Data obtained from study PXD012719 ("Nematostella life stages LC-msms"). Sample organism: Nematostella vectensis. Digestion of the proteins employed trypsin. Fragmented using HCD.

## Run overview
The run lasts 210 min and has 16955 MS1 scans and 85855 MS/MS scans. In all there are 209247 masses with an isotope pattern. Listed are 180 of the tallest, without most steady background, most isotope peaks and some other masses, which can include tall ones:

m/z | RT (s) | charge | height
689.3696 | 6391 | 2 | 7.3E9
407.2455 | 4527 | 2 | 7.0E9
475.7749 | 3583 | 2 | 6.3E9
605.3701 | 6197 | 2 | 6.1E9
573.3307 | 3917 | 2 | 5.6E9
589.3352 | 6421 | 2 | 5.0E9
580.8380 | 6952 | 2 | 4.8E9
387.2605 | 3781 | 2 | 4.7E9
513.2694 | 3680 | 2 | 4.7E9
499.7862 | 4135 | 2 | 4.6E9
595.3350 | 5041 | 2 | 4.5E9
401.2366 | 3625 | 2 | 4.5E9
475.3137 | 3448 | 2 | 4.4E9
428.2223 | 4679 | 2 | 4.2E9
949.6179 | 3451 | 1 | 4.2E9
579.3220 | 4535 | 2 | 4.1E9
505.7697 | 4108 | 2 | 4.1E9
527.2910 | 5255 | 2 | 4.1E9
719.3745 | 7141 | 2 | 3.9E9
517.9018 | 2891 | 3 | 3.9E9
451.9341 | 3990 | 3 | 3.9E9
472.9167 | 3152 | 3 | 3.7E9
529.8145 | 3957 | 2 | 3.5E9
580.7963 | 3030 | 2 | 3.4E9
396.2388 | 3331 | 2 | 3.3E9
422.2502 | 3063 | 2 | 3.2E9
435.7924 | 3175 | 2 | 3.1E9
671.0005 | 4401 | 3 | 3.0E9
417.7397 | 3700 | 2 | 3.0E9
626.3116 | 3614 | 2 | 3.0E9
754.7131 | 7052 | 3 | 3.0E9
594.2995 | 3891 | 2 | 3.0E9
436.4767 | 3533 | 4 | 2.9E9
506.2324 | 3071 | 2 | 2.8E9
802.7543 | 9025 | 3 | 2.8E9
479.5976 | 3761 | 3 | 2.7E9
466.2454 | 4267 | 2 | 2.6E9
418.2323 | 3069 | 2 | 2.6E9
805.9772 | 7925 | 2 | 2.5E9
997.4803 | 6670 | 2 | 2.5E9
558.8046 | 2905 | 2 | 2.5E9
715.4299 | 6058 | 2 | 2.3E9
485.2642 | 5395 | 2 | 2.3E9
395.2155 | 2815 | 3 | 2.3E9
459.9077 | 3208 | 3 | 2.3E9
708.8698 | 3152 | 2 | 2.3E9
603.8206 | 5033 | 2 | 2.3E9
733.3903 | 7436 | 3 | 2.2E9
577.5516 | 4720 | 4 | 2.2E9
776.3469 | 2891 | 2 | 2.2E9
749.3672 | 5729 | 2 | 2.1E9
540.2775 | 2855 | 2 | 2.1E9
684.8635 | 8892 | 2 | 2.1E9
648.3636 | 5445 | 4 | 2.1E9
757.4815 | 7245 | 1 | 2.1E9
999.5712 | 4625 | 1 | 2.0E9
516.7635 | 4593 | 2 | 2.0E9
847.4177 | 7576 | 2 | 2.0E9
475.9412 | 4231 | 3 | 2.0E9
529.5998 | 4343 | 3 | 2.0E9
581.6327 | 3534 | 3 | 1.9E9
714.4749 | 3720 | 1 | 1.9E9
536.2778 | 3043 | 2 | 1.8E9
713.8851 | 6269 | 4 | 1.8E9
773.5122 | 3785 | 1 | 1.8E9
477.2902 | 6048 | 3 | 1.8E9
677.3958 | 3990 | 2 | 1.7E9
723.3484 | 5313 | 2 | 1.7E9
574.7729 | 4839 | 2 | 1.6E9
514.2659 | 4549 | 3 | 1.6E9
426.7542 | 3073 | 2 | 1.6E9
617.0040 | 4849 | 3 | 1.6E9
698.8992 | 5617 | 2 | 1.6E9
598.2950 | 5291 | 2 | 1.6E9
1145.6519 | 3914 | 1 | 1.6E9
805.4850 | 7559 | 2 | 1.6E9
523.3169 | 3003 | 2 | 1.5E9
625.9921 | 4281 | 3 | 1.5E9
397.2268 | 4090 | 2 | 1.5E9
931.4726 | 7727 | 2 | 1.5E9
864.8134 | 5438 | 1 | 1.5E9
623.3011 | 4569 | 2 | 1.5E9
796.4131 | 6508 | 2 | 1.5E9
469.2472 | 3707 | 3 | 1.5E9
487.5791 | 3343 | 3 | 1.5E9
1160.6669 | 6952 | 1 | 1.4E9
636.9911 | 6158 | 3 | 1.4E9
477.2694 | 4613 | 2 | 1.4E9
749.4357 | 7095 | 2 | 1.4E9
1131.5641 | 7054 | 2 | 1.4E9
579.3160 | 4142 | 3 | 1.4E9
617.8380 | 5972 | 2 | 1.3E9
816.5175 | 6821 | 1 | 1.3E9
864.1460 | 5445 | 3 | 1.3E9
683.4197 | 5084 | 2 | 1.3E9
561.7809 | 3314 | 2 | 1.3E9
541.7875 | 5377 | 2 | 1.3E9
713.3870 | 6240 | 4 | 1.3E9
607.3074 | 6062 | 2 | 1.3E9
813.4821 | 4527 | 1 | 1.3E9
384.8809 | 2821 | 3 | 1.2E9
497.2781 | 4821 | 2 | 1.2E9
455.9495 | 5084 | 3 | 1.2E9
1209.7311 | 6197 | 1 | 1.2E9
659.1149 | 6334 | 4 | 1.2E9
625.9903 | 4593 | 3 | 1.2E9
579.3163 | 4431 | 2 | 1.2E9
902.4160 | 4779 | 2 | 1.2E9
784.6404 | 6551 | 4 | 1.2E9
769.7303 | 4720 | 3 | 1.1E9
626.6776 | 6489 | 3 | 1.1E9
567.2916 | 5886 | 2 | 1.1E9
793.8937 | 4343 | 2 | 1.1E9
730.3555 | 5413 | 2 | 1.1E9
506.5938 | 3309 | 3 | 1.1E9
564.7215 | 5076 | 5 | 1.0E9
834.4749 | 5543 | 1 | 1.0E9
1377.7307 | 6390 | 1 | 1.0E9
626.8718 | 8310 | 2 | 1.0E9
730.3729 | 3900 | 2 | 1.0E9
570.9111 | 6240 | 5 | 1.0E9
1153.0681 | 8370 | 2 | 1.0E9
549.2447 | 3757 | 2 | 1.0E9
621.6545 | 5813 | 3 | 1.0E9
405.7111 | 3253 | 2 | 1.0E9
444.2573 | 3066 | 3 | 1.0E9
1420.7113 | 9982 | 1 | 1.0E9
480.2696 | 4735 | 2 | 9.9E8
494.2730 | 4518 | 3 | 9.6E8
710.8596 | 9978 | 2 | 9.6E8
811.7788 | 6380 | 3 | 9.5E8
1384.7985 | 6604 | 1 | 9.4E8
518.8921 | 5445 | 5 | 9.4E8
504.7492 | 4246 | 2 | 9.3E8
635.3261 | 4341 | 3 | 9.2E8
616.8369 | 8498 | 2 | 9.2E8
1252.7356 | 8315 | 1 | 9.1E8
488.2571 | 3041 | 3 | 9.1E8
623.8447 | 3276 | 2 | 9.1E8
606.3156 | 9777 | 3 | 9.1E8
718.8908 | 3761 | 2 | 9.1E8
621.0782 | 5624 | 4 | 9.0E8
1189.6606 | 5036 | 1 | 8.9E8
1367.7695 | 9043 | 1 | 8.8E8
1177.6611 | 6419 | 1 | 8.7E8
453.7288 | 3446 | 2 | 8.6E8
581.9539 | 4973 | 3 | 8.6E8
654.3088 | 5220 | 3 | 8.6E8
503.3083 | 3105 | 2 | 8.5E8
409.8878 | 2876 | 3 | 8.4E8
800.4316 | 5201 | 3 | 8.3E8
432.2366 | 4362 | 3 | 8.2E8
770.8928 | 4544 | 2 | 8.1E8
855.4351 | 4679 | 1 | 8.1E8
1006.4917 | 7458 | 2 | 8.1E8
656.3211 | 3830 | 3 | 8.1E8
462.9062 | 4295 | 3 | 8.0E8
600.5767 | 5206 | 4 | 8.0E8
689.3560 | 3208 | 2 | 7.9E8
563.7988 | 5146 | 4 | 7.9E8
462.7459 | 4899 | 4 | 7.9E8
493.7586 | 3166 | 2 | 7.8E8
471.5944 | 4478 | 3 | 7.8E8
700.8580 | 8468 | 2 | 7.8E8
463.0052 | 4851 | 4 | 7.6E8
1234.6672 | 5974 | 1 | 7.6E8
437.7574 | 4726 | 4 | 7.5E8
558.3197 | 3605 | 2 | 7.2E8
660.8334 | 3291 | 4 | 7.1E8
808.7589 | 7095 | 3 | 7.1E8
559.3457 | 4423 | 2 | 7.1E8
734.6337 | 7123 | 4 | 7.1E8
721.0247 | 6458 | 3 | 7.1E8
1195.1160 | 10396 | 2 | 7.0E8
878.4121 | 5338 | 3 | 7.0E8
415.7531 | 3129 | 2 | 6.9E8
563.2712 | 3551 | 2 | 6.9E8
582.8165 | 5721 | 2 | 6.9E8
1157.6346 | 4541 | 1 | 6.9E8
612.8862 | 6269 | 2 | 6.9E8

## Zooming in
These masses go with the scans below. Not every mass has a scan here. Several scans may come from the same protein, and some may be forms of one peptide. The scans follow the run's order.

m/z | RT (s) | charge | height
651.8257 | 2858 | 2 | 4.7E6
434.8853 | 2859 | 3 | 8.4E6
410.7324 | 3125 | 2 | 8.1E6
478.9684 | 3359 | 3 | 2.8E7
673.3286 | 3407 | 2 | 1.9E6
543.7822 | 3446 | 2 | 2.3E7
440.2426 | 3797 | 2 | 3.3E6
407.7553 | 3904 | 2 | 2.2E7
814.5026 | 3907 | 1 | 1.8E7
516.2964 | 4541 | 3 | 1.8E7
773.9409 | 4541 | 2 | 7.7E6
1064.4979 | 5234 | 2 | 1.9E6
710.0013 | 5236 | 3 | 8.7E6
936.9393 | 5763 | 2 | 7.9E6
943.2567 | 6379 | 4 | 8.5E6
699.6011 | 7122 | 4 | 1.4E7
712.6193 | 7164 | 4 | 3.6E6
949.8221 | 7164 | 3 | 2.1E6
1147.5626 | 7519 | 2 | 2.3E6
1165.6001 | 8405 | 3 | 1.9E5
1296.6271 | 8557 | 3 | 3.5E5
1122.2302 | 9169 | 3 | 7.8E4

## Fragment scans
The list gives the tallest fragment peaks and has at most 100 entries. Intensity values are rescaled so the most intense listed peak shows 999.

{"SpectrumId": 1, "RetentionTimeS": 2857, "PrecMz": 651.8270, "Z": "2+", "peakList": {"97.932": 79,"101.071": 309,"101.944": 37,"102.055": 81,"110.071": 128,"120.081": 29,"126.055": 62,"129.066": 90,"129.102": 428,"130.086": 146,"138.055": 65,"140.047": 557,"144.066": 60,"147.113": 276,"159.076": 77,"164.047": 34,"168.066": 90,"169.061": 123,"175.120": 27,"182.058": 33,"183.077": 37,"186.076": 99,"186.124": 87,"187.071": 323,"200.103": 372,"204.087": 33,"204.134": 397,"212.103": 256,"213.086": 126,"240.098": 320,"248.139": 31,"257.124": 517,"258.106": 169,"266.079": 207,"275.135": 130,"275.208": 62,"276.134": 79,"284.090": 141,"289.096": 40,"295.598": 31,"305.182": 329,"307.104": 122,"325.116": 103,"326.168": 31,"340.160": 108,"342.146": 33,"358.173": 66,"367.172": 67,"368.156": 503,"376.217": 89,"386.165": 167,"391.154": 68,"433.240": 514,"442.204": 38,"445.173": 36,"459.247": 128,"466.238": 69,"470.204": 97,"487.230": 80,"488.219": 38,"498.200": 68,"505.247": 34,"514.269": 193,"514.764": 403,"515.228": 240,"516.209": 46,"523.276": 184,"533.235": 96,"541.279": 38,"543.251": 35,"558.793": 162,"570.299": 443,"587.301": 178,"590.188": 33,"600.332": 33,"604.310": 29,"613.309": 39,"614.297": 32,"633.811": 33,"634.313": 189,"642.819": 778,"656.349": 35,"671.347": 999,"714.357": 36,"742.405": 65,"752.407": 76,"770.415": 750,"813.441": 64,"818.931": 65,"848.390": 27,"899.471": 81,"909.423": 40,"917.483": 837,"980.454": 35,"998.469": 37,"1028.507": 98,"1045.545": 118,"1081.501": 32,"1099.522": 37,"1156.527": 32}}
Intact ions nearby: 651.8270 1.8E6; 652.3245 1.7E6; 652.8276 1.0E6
Labelled peaks:
- 147.113: y1 +K
- 204.134: y2 +G
- 305.182: y3 +T
- 376.217: y4 +A
- 433.240: y5 +G
- 570.299: y6 +H
- 671.347: y7 +T
- 770.415: y8 +V
- 917.483: y9 +F
- 459.247: y9++
- 1045.545: y10 +Q
- 523.276: y10++
- 558.793: y11++ +A
- 587.301: y12++ +G
- 187.071: b2 +EG
- 258.106: b3 +A
- 386.165: b4 +Q
- 533.235: b5 +F
- 998.469: b10
- 1099.522: b11 +T
- 1156.527: b12 +G
- 129.102: y1-H2O
- 130.086: y1-NH3
- 186.124: y2-H2O
- 752.407: y8-H2O
- 899.471: y9-H2O
- 1028.507: y10-NH3
- 514.269: y10-H2O++
- 514.764: y10-NH3++
- 169.061: b2-H2O
- 240.098: b3-H2O
- 368.156: b4-H2O
- 515.228: b5-H2O
- 516.209: b5-NH3
- 614.297: b6-H2O
- 909.423: b9-H2O
- 980.454: b10-H2O
- 1081.501: b11-H2O
- 102.055: a1
- 159.076: a2
- 358.173: a4
- 642.819: parent-H2O++
- 129.066: internal GA
- 200.103: internal AQ
- 248.139: internal QF-CO
- 257.124: internal GAQ
- 276.134: internal QF
- 367.172: internal THGA
- 101.071: imm(Q)
- 110.071: imm(H)
- 120.081: imm(F)
Likeliest peptide: EGAQFVTHGATGK
Match confidence: almost certain
Protein: Argininosuccinate synthase (NEMVEDRAFT_v1g173898, A7SSL8)

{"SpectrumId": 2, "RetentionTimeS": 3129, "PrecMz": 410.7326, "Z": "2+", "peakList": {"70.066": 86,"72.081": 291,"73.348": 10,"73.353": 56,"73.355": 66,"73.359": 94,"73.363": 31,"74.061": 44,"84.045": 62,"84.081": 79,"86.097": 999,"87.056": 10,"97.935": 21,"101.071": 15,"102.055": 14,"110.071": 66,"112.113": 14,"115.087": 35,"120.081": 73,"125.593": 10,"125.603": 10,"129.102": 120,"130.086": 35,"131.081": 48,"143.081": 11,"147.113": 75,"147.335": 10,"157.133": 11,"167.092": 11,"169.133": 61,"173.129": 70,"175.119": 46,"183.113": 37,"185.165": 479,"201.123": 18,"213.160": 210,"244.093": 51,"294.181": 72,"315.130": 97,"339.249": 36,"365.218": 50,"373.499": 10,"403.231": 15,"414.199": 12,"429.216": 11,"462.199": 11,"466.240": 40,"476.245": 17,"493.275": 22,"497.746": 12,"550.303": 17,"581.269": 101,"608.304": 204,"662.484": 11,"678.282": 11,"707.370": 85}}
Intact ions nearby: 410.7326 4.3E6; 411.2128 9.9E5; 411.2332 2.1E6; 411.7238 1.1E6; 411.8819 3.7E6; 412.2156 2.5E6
Labelled peaks:
- 147.113: y1 +K
- 294.181: y2 +F
- 365.218: y3 +A
- 493.275: y4 +Q
- 608.304: y5 +D
- 707.370: y6 +V
- 213.160: b2 +LV
- 129.102: y1-H2O
- 130.086: y1-NH3
- 476.245: y4-NH3
- 185.165: a2
- 244.093: internal DQ
- 315.130: internal DQA
- 414.199: internal VDQA
- 462.199: internal DQAF
- 72.081: imm(V)
- 84.045: imm(Q-NH3)
- 84.081: imm(K-NH3)
- 86.097: imm(L/I)
- 101.071: imm(Q)
- 120.081: imm(F)
Likeliest peptide: LVDQAFK
Match confidence: almost certain
Protein: Adenylyl cyclase-associated protein (NEMVEDRAFT_v1g161560, A7RQH5)

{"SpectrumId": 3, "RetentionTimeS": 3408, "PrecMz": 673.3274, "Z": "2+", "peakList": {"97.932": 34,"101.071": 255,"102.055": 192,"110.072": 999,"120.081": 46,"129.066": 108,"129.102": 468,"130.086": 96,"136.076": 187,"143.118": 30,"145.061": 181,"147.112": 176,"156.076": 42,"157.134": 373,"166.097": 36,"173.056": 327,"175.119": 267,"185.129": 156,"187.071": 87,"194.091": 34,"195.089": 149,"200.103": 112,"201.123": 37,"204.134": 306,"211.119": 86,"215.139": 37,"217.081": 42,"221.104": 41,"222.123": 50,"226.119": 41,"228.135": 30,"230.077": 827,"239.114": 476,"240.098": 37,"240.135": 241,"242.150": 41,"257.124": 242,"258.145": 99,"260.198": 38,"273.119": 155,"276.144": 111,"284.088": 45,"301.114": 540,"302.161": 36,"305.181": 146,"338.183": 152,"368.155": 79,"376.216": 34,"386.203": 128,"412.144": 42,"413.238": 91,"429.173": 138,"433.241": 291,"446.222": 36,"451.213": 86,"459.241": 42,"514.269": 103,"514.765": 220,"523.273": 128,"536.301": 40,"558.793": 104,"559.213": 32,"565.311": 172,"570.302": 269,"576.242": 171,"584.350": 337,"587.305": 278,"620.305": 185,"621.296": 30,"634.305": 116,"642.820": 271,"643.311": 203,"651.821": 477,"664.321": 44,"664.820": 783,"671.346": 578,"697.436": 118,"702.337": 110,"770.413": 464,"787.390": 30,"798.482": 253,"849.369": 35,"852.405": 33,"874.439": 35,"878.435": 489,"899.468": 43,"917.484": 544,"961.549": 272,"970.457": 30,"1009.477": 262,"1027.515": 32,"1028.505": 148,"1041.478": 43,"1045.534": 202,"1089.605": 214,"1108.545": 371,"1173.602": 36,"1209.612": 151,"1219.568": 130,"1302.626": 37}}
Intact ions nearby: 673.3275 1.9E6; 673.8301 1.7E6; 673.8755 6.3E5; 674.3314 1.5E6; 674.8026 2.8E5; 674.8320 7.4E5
Against scan 1, this peptide measures about 43.00 Da heavier. Shared peaks include that scan's y7, y8, y9, y9++, y10, y10++, y11++ and y12++. Moved by the same mass: scan 1's b2 to 230.077, b3 to 301.114, b4 to 429.173, b5 to 576.242, b10 to 1041.478.
Labelled peaks:
- 147.112: y1 +K
- 204.134: y2 +G
- 305.181: y3 +T
- 376.216: y4 +A
- 433.241: y5 +G
- 570.302: y6 +H
- 671.346: y7 +T
- 770.413: y8 +V
- 917.484: y9 +F
- 459.241: y9++
- 1045.534: y10 +Q
- 523.273: y10++
- 558.793: y11++ +A
- 1173.602: y12 +G
- 587.305: y12++
- 173.056: b1 +[Carbamyl]-E
- 230.077: b2 +G
- 301.114: b3 +A
- 429.173: b4 +Q
- 576.242: b5 +F
- 1041.478: b10
- 129.102: y1-H2O
- 130.086: y1-NH3
- 899.468: y9-H2O
- 1028.505: y10-NH3
- 514.269: y10-H2O++
- 514.765: y10-NH3++
- 412.144: b4-NH3
- 559.213: b5-NH3
- 145.061: a1
- 273.119: a3
- 664.321: parent-H2O++
- 664.820: parent-NH3++
- 129.066: internal GA
- 195.089: internal HG
- 200.103: internal AQ
- 201.123: internal VT
- 211.119: internal TH-CO
- 221.104: internal TH-H2O
- 239.114: internal TH
- 257.124: internal GAQ
- 338.183: internal VTH
- 101.071: imm(Q)
- 102.055: imm(E)
- 110.072: imm(H)
- 120.081: imm(F)
Likeliest peptide: [Carbamyl]-EGAQFVTHGATGK
Match confidence: highly likely
Protein: Argininosuccinate synthase (NEMVEDRAFT_v1g173898, A7SSL8)

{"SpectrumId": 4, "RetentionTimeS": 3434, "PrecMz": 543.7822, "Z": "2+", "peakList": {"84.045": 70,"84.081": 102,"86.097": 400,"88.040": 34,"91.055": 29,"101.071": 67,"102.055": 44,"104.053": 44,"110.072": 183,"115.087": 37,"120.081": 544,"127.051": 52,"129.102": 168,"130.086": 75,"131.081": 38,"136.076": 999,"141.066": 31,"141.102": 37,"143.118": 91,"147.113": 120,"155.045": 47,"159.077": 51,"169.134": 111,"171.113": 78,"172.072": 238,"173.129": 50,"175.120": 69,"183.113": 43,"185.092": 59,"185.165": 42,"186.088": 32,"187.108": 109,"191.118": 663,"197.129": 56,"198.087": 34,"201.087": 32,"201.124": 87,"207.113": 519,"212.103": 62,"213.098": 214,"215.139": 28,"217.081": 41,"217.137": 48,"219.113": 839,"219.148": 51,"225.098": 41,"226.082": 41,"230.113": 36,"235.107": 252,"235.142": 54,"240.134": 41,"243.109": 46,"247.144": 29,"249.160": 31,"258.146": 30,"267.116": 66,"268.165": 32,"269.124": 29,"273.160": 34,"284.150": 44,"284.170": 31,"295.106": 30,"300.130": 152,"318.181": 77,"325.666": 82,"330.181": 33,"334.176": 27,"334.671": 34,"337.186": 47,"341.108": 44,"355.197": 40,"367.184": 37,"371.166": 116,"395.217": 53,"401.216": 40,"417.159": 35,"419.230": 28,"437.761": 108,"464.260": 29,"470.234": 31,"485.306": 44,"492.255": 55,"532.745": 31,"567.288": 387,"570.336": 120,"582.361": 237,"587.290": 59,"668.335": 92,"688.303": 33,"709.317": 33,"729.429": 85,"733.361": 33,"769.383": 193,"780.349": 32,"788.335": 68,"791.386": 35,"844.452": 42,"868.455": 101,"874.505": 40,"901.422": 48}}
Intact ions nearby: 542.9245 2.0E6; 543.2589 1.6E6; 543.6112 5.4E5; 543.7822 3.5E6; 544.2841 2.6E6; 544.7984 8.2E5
Labelled peaks:
- 213.098: y2 +HG
- 300.130: y3 +S
- 371.166: y4 +A
- 470.234: y5 +V
- 567.288: y6 +P
- 284.150: y6++
- 668.335: y7 +T
- 334.671: y7++
- 769.383: y8 +T
- 868.455: y9 +V
- 219.113: b2 +AF
- 318.181: b3 +V
- 419.230: b4 +T
- 325.666: y7-H2O++
- 401.216: b4-H2O
- 191.118: a2
- 240.134: internal VAS-H2O
- 258.146: internal VAS
- 268.165: internal PVA
- 355.197: internal PVAS
- 492.255: internal PVASH
- 110.072: imm(H)
- 120.081: imm(F)
Likeliest peptide: AFVTTPVASHG
Match confidence: almost certain
Protein: Adenylyl cyclase-associated protein (NEMVEDRAFT_v1g161560, A7RQH5)

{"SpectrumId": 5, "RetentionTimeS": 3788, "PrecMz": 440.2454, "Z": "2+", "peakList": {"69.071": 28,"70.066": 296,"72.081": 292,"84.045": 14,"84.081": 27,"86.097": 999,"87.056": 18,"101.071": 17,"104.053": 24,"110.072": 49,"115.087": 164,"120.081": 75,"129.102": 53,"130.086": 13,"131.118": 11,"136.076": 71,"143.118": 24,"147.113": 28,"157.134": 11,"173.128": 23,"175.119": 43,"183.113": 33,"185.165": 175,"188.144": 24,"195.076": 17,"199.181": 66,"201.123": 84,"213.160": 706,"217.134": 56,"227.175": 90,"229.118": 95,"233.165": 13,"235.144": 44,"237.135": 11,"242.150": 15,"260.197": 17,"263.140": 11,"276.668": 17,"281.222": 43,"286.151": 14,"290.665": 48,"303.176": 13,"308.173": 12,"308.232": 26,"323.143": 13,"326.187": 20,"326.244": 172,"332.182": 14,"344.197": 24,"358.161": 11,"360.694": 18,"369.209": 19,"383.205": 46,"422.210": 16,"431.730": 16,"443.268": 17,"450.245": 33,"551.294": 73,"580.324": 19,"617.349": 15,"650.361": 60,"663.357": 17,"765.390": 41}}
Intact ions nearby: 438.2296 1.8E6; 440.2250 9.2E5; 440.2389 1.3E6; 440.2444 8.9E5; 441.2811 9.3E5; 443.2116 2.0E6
Labelled peaks:
- 147.113: y1 +K
- 260.197: y2 +L
- 617.349: y5 +IED
- 263.140: b2 +VY
- 129.102: y1-H2O
- 130.086: y1-NH3
- 235.144: a2
- 431.730: parent-NH3++
- 358.161: internal IED
- 72.081: imm(V)
- 84.045: imm(E-H2O)
- 84.081: imm(K-NH3)
- 86.097: imm(L/I)
- 136.076: imm(Y)
Likeliest peptide: VYIEDLK
Match confidence: more likely than not
Protein: Argininosuccinate synthase (NEMVEDRAFT_v1g173898, A7SSL8), if the peptide is right

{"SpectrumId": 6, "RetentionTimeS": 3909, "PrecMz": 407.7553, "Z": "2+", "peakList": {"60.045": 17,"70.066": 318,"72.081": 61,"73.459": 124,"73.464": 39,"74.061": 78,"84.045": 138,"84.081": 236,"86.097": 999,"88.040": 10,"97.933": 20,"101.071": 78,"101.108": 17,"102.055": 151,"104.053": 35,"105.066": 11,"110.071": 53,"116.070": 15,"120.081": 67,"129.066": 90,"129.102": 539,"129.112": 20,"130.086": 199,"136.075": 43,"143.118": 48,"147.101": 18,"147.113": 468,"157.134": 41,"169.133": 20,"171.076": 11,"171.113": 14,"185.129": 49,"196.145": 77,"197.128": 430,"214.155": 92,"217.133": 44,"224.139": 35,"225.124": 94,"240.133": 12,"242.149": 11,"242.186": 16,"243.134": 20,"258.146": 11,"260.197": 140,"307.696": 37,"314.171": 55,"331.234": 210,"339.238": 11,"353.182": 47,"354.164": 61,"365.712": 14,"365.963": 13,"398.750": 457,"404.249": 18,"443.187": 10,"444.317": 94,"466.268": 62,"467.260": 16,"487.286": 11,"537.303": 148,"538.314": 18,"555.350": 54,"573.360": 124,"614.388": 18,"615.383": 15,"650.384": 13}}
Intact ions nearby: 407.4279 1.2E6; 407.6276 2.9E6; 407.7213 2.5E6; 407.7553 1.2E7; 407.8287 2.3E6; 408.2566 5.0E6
Labelled peaks:
- 147.113: y1 +K
- 260.197: y2 +L
- 331.234: y3 +A
- 444.317: y4 +I
- 573.360: y5 +E
- 242.149: b2 +QI
- 129.102: y1-H2O
- 130.086: y1-NH3
- 242.186: y2-H2O
- 555.350: y5-H2O
- 224.139: b2-H2O
- 225.124: b2-NH3
- 353.182: b3-H2O
- 354.164: b3-NH3
- 466.268: b4-H2O
- 537.303: b5-H2O
- 650.384: b6-H2O
- 101.071: a1
- 214.155: a2
- 398.750: parent-H2O++
- 157.134: internal IA-CO
- 185.129: internal IA
- 243.134: internal IE
- 314.171: internal EIA
- 84.045: imm(E-H2O)
- 84.081: imm(K-NH3)
- 86.097: imm(L/I)
- 101.108: imm(K)
- 102.055: imm(E)
Likeliest peptide: QIEIALK
Match confidence: highly likely
Other contenders: QLELAIK (less likely)
Protein: Argininosuccinate synthase (NEMVEDRAFT_v1g173898, A7SSL8)

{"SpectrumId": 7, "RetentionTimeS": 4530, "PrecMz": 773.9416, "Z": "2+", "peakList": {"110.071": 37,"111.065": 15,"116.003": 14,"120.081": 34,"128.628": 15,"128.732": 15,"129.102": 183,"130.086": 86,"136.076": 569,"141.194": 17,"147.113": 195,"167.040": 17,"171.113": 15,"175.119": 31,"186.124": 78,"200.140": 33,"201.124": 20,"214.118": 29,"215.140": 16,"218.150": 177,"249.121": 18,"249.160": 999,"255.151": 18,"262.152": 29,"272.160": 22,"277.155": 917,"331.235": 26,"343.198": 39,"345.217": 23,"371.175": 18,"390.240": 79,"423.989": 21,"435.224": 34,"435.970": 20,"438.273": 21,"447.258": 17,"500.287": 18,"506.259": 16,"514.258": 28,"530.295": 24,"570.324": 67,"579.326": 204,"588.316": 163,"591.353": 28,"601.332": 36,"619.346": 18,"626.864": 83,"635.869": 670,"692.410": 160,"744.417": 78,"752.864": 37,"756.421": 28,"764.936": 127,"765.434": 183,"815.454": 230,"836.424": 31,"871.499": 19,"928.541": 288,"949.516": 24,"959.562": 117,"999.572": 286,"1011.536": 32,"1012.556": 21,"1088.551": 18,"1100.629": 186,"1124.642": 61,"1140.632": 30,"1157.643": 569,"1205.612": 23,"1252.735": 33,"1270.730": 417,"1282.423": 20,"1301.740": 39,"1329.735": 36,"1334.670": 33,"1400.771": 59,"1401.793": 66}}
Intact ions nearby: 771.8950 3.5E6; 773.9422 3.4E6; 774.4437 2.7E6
Labelled peaks:
- 147.113: y1 +K
- 218.150: y2 +A
- 331.235: y3 +I
- 588.316: y5 +PC[Carbamidomethyl]
- 744.417: y6 +R
- 815.454: y7 +A
- 928.541: y8 +I
- 999.572: y9 +A
- 500.287: y9++
- 1100.629: y10 +T
- 1157.643: y11 +G
- 579.326: y11++
- 1270.730: y12 +L
- 635.869: y12++
- 692.410: y13++ +L
- 277.155: b2 +YL
- 390.240: b3 +L
- 447.258: b4 +G
- 619.346: b6 +TA
- 959.562: b9 +IAR
- 1329.735: b12 +PC[Carbamidomethyl]I
- 1400.771: b13 +A
- 129.102: y1-H2O
- 130.086: y1-NH3
- 200.140: y2-H2O
- 201.124: y2-NH3
- 1140.632: y11-NH3
- 570.324: y11-H2O++
- 626.864: y12-H2O++
- 530.295: b5-H2O
- 601.332: b6-H2O
- 249.160: a2
- 591.353: a6
- 1301.740: a12
- 764.936: parent-H2O++
- 765.434: parent-NH3++
- 171.113: internal LG
- 272.160: internal LGT
- 343.198: internal LGTA
- 371.175: internal PC[Carbamidomethyl]I
- 136.076: imm(Y)
Likeliest peptide: YLLGTAIARPC[Carbamidomethyl]IAK
Match confidence: almost certain
Protein: Argininosuccinate synthase (NEMVEDRAFT_v1g173898, A7SSL8)

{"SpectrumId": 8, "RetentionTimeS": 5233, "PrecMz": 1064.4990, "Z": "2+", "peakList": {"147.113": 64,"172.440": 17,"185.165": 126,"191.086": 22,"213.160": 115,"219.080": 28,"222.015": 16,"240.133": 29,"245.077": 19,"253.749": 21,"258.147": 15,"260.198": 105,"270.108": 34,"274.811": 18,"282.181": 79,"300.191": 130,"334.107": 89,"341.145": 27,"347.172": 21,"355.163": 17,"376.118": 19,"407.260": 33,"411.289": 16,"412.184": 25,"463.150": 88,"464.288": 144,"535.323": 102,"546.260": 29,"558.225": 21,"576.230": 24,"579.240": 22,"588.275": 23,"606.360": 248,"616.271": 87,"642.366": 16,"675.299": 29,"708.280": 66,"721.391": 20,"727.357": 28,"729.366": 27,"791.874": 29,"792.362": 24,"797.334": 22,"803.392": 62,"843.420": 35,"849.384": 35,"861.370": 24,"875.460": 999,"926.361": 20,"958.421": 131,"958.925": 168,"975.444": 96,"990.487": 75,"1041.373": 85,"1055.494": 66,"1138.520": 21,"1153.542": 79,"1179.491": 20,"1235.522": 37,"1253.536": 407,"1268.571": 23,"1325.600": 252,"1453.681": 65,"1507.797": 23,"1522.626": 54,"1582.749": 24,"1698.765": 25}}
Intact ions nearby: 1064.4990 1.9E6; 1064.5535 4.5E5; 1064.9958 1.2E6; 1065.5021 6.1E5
Labelled peaks:
- 147.113: y1 +K
- 260.198: y2 +I
- 407.260: y3 +F
- 464.288: y4 +G
- 535.323: y5 +A
- 606.360: y6 +A
- 721.391: y7 +D
- 875.460: y9 +PG
- 990.487: y10 +D
- 1153.542: y11 +Y
- 1268.571: y12 +D
- 1325.600: y13 +G
- 1453.681: y14 +K
- 727.357: y14++
- 1582.749: y15 +E
- 791.874: y15++
- 849.384: y16++ +D
- 958.421: y18++ +SM
- 213.160: b2 +LV
- 300.191: b3 +S
- 546.260: b5 +MD
- 675.299: b6 +E
- 803.392: b7 +K
- 975.444: b9 +GD
- 1138.520: b10 +Y
- 1253.536: b11 +D
- 1522.626: b14 +PGD
- 797.334: b15++ +A
- 861.370: b17++ +AG
- 282.181: b3-H2O
- 1235.522: b11-H2O
- 185.165: a2
- 1055.494: parent-H2O++
- 191.086: internal SM-CO
- 219.080: internal SM
- 240.133: internal EK-H2O
- 245.077: internal DE
- 258.147: internal EK
- 270.108: internal DPG
- 334.107: internal SMD
- 341.145: internal PGDA
- 347.172: internal AAGF
- 376.118: internal MDE
- 412.184: internal PGDAA
- 463.150: internal SMDE
- 958.925: y18++ isotope
Likeliest peptide: LVSMDEKGDYDPGDAAGFIK
Match confidence: almost certain
Protein: Argininosuccinate synthase (NEMVEDRAFT_v1g173898, A7SSL8)

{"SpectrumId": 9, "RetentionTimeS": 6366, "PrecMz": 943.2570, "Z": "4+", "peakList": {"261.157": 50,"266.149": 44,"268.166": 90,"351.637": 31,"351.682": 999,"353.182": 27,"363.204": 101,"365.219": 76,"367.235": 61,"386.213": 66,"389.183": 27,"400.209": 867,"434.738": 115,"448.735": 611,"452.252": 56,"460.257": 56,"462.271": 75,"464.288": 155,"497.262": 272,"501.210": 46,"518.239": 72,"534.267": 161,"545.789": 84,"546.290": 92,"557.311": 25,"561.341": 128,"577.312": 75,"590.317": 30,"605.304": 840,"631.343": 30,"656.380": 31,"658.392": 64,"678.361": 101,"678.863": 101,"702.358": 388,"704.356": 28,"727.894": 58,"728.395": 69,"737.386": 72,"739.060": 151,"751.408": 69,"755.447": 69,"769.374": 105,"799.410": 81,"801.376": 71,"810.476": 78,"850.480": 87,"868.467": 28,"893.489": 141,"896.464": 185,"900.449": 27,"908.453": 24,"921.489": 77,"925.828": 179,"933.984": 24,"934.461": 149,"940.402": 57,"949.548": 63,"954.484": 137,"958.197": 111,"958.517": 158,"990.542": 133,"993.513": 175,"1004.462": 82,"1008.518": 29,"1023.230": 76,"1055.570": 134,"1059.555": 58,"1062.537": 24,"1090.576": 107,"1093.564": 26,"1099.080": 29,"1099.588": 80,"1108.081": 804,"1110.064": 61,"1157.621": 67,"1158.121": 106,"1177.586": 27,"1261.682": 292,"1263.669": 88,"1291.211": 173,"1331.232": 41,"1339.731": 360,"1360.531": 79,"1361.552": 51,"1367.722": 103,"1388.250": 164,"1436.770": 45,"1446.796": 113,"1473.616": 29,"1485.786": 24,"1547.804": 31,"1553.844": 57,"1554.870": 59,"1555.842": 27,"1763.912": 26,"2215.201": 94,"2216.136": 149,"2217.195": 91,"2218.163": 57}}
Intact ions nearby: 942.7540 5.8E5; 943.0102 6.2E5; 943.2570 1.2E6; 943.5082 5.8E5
Labelled peaks:
- 261.157: y2 +NK
- 590.317: y5 +SEI
- 737.386: y6 +F
- 850.480: y7 +L
- 921.489: y8 +A
- 1261.682: y12
- 631.343: y12++
- 1446.796: y14 +GK
- 1763.912: y17 +TTD
- 1059.555: y21++
- 2215.201: y22 +P
- 1108.081: y22++
- 739.060: y22+++
- 1157.621: y23++ +V
- 1291.211: y26++ +PAV
- 1339.731: y27++ +P
- 893.489: y27+++
- 1388.250: y28++ +P
- 925.828: y28+++
- 1436.770: y29++ +P
- 958.197: y29+++
- 990.542: y30+++ +P
- 266.149: b3 +PAP
- 534.267: b7
- 605.304: b8 +A
- 702.358: b9 +P
- 799.410: b10 +P
- 896.464: b11 +P
- 993.513: b12 +P
- 1090.576: b13 +P
- 1553.844: b18
- 452.252: y8-H2O++
- 958.517: y19-H2O++
- 1099.080: y22-H2O++
- 1099.588: y22-NH3++
- 1331.232: y27-NH3++
- 577.312: a8
- 868.467: a11
- 268.166: internal PAV
- 353.182: internal PPSA
- 363.204: internal APPP
- 365.219: internal PPAV
- 367.235: internal PAVV
- 460.257: internal PPPPA
- 462.271: internal PPPAV
- 464.288: internal PPAVV
- 557.311: internal PPPPPA
- 561.341: internal PPPAVV
- 1158.121: y23++ isotope
Likeliest peptide: PAPGGPGAPPPPPPPAVVPPSAVTTDGKPATAALFSEINK via the M+2 peak
Match confidence: about even
Other contenders: APPGGPGAPPPPPPPAVVPPSAVTTDGKPATAALFSEINK via the M+2 peak (less likely)

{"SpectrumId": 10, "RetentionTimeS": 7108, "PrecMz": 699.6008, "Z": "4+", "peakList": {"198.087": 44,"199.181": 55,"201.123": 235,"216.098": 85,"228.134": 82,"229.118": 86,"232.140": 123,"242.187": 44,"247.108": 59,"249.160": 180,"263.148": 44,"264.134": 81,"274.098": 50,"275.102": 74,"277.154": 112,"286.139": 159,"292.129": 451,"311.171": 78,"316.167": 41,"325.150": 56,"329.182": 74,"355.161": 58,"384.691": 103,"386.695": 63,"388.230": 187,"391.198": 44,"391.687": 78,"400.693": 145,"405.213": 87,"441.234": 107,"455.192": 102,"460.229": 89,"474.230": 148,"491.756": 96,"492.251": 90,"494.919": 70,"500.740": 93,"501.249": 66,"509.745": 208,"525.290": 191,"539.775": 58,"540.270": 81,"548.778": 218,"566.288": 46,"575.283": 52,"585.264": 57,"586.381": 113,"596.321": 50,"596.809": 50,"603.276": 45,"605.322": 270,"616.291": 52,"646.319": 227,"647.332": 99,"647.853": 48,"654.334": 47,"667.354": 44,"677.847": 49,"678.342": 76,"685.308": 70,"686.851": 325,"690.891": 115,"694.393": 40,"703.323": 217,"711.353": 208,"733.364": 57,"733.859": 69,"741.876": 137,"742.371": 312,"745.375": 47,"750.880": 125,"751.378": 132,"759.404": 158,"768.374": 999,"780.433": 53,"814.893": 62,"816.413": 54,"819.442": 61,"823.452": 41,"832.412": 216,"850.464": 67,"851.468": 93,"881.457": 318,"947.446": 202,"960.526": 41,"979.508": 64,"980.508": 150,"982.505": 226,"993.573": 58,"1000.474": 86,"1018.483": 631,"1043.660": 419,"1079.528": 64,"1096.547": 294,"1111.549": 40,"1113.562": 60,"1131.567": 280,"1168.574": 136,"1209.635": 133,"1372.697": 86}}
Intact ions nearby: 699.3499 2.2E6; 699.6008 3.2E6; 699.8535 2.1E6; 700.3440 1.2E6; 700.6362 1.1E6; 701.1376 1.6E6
Labelled peaks:
- 232.140: y2 +GR
- 388.230: y4 +GV
- 525.290: y5 +H
- 263.148: y5++
- 654.334: y6 +E
- 711.353: y7 +G
- 768.374: y8 +G
- 384.691: y8++
- 881.457: y9 +I
- 441.234: y9++
- 982.505: y10 +T
- 491.756: y10++
- 1096.547: y11 +N
- 548.778: y11++
- 1209.635: y12 +L
- 605.322: y12++
- 1372.697: y13 +Y
- 686.851: y13++
- 750.880: y14++ +Q
- 832.412: y15++ +Y
- 616.291: b6
- 703.323: b7 +S
- 400.693: b8++ +P
- 947.446: b9 +F
- 474.230: b9++
- 1018.483: b10 +A
- 509.745: b10++
- 1131.567: b11 +I
- 566.288: b11++
- 1079.528: y11-NH3
- 539.775: y11-H2O++
- 540.270: y11-NH3++
- 596.809: y12-NH3++
- 677.847: y13-H2O++
- 678.342: y13-NH3++
- 741.876: y14-H2O++
- 742.371: y14-NH3++
- 355.161: b4-H2O
- 685.308: b7-H2O
- 391.687: b8-H2O++
- 1000.474: b10-H2O
- 500.740: b10-H2O++
- 1113.562: b11-H2O
- 198.087: internal NT-H2O
- 201.123: internal TV
- 216.098: internal NT
- 228.134: internal LN
- 249.160: internal IY-CO
- 264.134: internal YQ-CO
- 277.154: internal IY
- 292.129: internal YQ
- 311.171: internal LNT-H2O
- 316.167: internal PFA
- 329.182: internal LNT
- 391.198: internal YLN
- 405.213: internal IYQ
- 455.192: internal YQY
- 751.378: y14++ isotope
Likeliest peptide: DGTVKDSPFAIYQYLNTIGGEHGVGR via the M+1 peak
Match confidence: almost certain
Protein: Argininosuccinate synthase (NEMVEDRAFT_v1g173898, A7SSL8)

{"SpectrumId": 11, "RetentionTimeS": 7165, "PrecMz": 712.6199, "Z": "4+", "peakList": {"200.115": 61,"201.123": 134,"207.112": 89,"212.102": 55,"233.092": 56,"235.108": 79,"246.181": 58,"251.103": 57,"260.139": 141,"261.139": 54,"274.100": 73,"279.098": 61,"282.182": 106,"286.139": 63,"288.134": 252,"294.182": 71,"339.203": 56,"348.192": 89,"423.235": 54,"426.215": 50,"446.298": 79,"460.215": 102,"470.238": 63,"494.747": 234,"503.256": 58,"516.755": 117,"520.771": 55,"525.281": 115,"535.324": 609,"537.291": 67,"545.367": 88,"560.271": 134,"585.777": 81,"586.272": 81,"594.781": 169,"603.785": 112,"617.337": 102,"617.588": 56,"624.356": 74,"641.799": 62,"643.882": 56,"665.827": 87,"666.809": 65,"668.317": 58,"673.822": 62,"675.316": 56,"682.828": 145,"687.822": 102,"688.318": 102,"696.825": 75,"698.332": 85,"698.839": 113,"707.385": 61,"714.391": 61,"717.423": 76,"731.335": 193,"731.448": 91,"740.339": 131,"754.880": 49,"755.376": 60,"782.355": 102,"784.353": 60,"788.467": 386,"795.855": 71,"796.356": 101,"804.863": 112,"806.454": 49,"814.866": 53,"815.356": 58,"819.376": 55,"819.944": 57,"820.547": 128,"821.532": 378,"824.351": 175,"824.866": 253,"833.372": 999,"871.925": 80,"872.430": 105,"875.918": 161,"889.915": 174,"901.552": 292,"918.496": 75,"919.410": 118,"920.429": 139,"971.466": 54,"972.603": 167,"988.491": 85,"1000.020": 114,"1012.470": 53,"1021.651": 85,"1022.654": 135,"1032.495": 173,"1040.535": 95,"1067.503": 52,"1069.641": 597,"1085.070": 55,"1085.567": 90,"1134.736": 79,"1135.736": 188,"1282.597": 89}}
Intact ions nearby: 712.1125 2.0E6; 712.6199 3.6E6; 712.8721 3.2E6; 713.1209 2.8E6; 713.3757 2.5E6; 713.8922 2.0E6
Labelled peaks:
- 246.181: y2 +VK
- 446.298: y4 +TV
- 545.367: y5 +V
- 731.448: y6 +W
- 788.467: y7 +G
- 901.552: y8 +L
- 972.603: y9 +A
- 1069.641: y10 +P
- 535.324: y10++
- 668.317: b5
- 782.355: b6 +N
- 919.410: b7 +H
- 460.215: b7++
- 1032.495: b8 +L
- 516.755: b8++
- 560.271: b9++ +S
- 603.785: b10++ +S
- 696.825: b11++ +W
- 740.339: b12++ +S
- 804.863: b13++ +E
- 833.372: b14++ +G
- 889.915: b15++ +I
- 594.781: b10-H2O++
- 687.822: b11-H2O++
- 688.318: b11-NH3++
- 731.335: b12-H2O++
- 795.855: b13-H2O++
- 796.356: b13-NH3++
- 824.866: b14-NH3++
- 201.123: internal LS
- 282.182: internal IPA
- 339.203: internal GIPA
- 525.281: internal PALGW
Likeliest peptide: RSNYFNHLSSWSEGIPALGWVTVVK
Match confidence: almost certain
Protein: Adenylyl cyclase-associated protein (NEMVEDRAFT_v1g161560, A7RQH5)

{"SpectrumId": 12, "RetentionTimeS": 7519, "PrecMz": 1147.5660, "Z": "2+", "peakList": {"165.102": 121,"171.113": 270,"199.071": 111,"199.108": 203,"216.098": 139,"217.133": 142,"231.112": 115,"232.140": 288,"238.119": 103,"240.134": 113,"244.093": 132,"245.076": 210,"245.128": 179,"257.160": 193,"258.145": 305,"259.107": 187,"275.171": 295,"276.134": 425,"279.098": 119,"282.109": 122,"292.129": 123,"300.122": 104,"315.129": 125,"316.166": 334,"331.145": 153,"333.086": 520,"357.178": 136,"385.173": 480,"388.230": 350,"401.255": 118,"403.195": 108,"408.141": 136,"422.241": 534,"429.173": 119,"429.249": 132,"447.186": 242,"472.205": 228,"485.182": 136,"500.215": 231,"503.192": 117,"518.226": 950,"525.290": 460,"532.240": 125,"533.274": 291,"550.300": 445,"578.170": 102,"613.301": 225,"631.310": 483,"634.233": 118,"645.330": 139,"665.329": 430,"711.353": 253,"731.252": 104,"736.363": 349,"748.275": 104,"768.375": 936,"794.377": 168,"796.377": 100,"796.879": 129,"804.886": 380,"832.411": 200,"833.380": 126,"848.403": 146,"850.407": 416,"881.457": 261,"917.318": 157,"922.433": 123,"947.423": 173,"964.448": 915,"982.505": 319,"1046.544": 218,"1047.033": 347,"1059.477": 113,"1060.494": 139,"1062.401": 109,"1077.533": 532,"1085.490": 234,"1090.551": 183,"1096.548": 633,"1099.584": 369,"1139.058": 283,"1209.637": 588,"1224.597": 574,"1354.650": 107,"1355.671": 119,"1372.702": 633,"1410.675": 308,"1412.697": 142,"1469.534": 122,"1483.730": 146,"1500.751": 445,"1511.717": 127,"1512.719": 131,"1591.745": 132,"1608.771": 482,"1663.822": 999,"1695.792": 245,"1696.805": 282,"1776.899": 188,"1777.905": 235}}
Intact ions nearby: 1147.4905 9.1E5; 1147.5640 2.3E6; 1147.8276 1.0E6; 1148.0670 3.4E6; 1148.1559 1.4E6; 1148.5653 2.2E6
Labelled peaks:
- 232.140: y2 +GR
- 388.230: y4 +GV
- 525.290: y5 +H
- 711.353: y7 +GE
- 768.375: y8 +G
- 881.457: y9 +I
- 982.505: y10 +T
- 1096.548: y11 +N
- 1209.637: y12 +L
- 1372.702: y13 +Y
- 1500.751: y14 +Q
- 1663.822: y15 +Y
- 832.411: y15++
- 1776.899: y16 +I
- 1046.544: y19++ +PFA
- 300.122: b3 +DSP
- 447.186: b4 +F
- 518.226: b5 +A
- 631.310: b6 +I
- 794.377: b7 +Y
- 922.433: b8 +Q
- 1085.490: b9 +Y
- 1060.494: b20++
- 1355.671: y13-NH3
- 1483.730: y14-NH3
- 282.109: b3-H2O
- 429.173: b4-H2O
- 500.215: b5-H2O
- 613.301: b6-H2O
- 1139.058: parent-NH3++
- 244.093: internal GGE
- 316.166: internal PFA
- 357.178: internal IGGE
- 403.195: internal SPFA
- 429.249: internal PFAI
- 1777.905: y16 isotope
Likeliest peptide: DSPFAIYQYLNTIGGEHGVGR
Match confidence: almost certain
Protein: Argininosuccinate synthase (NEMVEDRAFT_v1g173898, A7SSL8)

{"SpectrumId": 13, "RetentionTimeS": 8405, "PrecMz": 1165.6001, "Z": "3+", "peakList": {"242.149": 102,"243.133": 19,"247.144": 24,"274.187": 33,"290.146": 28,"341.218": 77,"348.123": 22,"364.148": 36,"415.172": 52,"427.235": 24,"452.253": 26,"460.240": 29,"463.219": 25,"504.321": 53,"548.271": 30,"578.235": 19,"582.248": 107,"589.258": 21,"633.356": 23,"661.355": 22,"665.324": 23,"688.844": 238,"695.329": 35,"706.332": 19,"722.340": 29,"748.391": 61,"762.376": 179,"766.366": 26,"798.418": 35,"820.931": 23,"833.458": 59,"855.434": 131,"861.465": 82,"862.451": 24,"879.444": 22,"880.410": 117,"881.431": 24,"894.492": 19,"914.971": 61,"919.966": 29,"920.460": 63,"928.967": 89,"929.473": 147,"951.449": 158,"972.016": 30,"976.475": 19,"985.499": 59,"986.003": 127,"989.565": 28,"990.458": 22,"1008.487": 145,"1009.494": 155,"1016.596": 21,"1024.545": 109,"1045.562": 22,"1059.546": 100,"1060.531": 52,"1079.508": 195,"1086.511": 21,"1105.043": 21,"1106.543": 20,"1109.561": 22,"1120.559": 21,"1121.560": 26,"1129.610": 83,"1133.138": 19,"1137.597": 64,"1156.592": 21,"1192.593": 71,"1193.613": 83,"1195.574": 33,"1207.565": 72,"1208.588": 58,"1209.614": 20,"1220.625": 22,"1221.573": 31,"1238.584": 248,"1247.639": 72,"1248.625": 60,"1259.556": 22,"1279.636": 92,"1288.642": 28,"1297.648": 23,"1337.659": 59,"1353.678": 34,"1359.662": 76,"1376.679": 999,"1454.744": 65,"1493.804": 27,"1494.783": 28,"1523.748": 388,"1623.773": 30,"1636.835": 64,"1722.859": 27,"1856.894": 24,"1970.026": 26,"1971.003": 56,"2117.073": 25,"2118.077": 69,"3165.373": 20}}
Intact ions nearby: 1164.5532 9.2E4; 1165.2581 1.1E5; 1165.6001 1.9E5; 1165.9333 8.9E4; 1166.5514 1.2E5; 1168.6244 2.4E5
Labelled peaks:
- 290.146: y2 +DR
- 582.248: y4 +YE
- 695.329: y5 +I
- 766.366: y6 +A
- 880.410: y7 +N
- 951.449: y8 +A
- 1079.508: y9 +Q
- 1192.593: y10 +L
- 1279.636: y11 +S
- 1376.679: y12 +P
- 688.844: y12++
- 1523.748: y13 +F
- 762.376: y13++
- 1636.835: y14 +I
- 504.321: b4
- 633.356: b5 +E
- 748.391: b6 +D
- 861.465: b7 +L
- 989.565: b8 +K
- 1247.639: b10 +EE
- 1493.804: b12 +FV
- 855.434: b14++ +TD
- 928.967: b15++ +F
- 1970.026: b16 +I
- 985.499: b16++
- 2117.073: b17 +F
- 1359.662: y12-NH3
- 919.966: b15-H2O++
- 920.460: b15-NH3++
- 242.149: internal LQ
- 243.133: internal IE
- 247.144: internal FV
- 364.148: internal TDF
- 463.219: internal FVTD
- 929.473: b15++ isotope
- 986.003: b16++ isotope
- 2118.077: b17 isotope
Likeliest peptide: KVYIEDLKEEFVTDFIFPSLQANAIYEDR via the M+2 peak
Match confidence: highly likely
Protein: Argininosuccinate synthase (NEMVEDRAFT_v1g173898, A7SSL8)

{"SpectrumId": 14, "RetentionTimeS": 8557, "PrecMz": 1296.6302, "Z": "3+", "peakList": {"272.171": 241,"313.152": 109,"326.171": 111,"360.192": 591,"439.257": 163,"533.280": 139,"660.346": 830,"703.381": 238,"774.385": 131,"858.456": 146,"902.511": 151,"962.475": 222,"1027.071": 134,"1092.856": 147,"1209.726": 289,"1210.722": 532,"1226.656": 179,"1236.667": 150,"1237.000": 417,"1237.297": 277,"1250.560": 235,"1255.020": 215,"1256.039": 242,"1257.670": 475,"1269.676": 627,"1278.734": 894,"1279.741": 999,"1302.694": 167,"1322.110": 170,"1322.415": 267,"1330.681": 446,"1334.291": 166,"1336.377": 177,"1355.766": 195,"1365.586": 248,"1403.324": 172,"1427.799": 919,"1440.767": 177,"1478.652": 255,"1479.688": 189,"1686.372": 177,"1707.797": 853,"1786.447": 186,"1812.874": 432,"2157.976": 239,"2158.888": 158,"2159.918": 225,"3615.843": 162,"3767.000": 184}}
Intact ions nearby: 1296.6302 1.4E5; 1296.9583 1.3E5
Labelled peaks:
- 272.171: y2 +PR
- 660.346: y6
- 774.385: y7 +N
- 962.475: y9 +ST
- 1250.560: y11 +C[Carbamidomethyl]Q
- 1365.586: y12 +D
- 1478.652: y13 +L
- 1707.797: y30++
- 1812.874: y32++ +PI
- 360.192: b3 +VYP
- 1479.688: y26-H2O++
- 313.152: internal TNP
- 326.171: internal IPD
- 439.257: internal IPDL
Likeliest peptide: VYPIPDLLILADKYDPYTC[Carbamidomethyl]SALDC[Carbamidomethyl]QSTNPGSFPR via the M+1 peak
Match confidence: highly likely
Protein: DNA polymerase epsilon subunit (NEMVEDRAFT_v1g108175, A7S7Y2)

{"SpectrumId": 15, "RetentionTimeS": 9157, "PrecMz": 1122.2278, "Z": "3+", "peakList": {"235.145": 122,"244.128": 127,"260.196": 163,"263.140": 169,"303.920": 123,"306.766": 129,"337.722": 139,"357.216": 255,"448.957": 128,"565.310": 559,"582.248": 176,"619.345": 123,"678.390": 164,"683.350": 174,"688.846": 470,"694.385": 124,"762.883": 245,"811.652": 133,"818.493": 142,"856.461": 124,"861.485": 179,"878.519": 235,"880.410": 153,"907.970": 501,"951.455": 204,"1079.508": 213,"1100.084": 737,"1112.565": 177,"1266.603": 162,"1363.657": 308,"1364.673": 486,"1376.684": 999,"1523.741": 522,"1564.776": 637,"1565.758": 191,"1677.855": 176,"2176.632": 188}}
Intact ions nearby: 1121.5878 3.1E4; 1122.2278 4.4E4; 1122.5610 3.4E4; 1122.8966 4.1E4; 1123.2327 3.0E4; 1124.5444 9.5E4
Labelled peaks:
- 582.248: y4
- 880.410: y7 +NAI
- 951.455: y8 +A
- 1079.508: y9 +Q
- 1376.684: y12 +PSL
- 688.846: y12++
- 1523.741: y13 +F
- 263.140: b2 +VY
- 861.485: b7
- 1266.603: b10 +EEF
- 683.350: b11++ +V
- 1364.673: y23-NH3++
- 235.145: a2
- 357.216: internal DLK
Likeliest peptide: VYIEDLKEEFVTDFIFPSLQANAIYEDR
Match confidence: highly likely
Protein: Argininosuccinate synthase (NEMVEDRAFT_v1g173898, A7SSL8)

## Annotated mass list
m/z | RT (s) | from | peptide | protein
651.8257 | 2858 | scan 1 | EGAQFVTHGATGK | Argininosuccinate synthase (A7SSL8)
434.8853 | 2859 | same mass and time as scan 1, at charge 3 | EGAQFVTHGATGK | Argininosuccinate synthase (A7SSL8)
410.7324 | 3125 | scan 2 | LVDQAFK | Adenylyl cyclase-associated protein (A7RQH5)
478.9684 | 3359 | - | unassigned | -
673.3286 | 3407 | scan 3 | [Carbamyl]-EGAQFVTHGATGK | Argininosuccinate synthase (A7SSL8)
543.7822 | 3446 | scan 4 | AFVTTPVASHG | Adenylyl cyclase-associated protein (A7RQH5)
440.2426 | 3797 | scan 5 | VYIEDLK (uncertain) | Argininosuccinate synthase (A7SSL8), if the peptide is right
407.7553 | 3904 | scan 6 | QIEIALK | Argininosuccinate synthase (A7SSL8)
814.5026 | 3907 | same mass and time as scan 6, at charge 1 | QIEIALK | Argininosuccinate synthase (A7SSL8)
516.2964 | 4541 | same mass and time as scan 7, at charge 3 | YLLGTAIARPC[Carbamidomethyl]IAK | Argininosuccinate synthase (A7SSL8)
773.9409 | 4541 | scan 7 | YLLGTAIARPC[Carbamidomethyl]IAK | Argininosuccinate synthase (A7SSL8)
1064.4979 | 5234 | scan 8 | LVSMDEKGDYDPGDAAGFIK | Argininosuccinate synthase (A7SSL8)
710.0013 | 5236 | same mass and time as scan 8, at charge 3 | LVSMDEKGDYDPGDAAGFIK | Argininosuccinate synthase (A7SSL8)
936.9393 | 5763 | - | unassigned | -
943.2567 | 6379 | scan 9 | PAPGGPGAPPPPPPPAVVPPSAVTTDGKPATAALFSEINK via the M+2 peak (uncertain) | -
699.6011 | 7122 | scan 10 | DGTVKDSPFAIYQYLNTIGGEHGVGR via the M+1 peak | Argininosuccinate synthase (A7SSL8)
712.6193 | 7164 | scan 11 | RSNYFNHLSSWSEGIPALGWVTVVK | Adenylyl cyclase-associated protein (A7RQH5)
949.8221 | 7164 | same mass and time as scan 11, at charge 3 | RSNYFNHLSSWSEGIPALGWVTVVK | Adenylyl cyclase-associated protein (A7RQH5)
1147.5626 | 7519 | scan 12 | DSPFAIYQYLNTIGGEHGVGR | Argininosuccinate synthase (A7SSL8)
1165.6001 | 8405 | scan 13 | KVYIEDLKEEFVTDFIFPSLQANAIYEDR via the M+2 peak | Argininosuccinate synthase (A7SSL8)
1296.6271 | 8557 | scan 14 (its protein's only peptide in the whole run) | VYPIPDLLILADKYDPYTC[Carbamidomethyl]SALDC[Carbamidomethyl]QSTNPGSFPR via the M+1 peak | DNA polymerase epsilon subunit (A7S7Y2) (rests on one peptide)
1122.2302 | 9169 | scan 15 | VYIEDLKEEFVTDFIFPSLQANAIYEDR | Argininosuccinate synthase (A7SSL8)

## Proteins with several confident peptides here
- Scans 1, 3, 6, 7, 8, 10, 12, 13 and 15: 8 peptides of Argininosuccinate synthase (NEMVEDRAFT_v1g173898, A7SSL8). These scans cover residues 61-103, 105-124, 243-268 and 377-396 of its 401 residues. Scan 5 may belong here too.
- Scans 2, 4 and 11: 3 peptides of Adenylyl cyclase-associated protein (NEMVEDRAFT_v1g161560, A7RQH5). These scans cover residues 72-78, 121-145 and 453-463 of its 463 residues.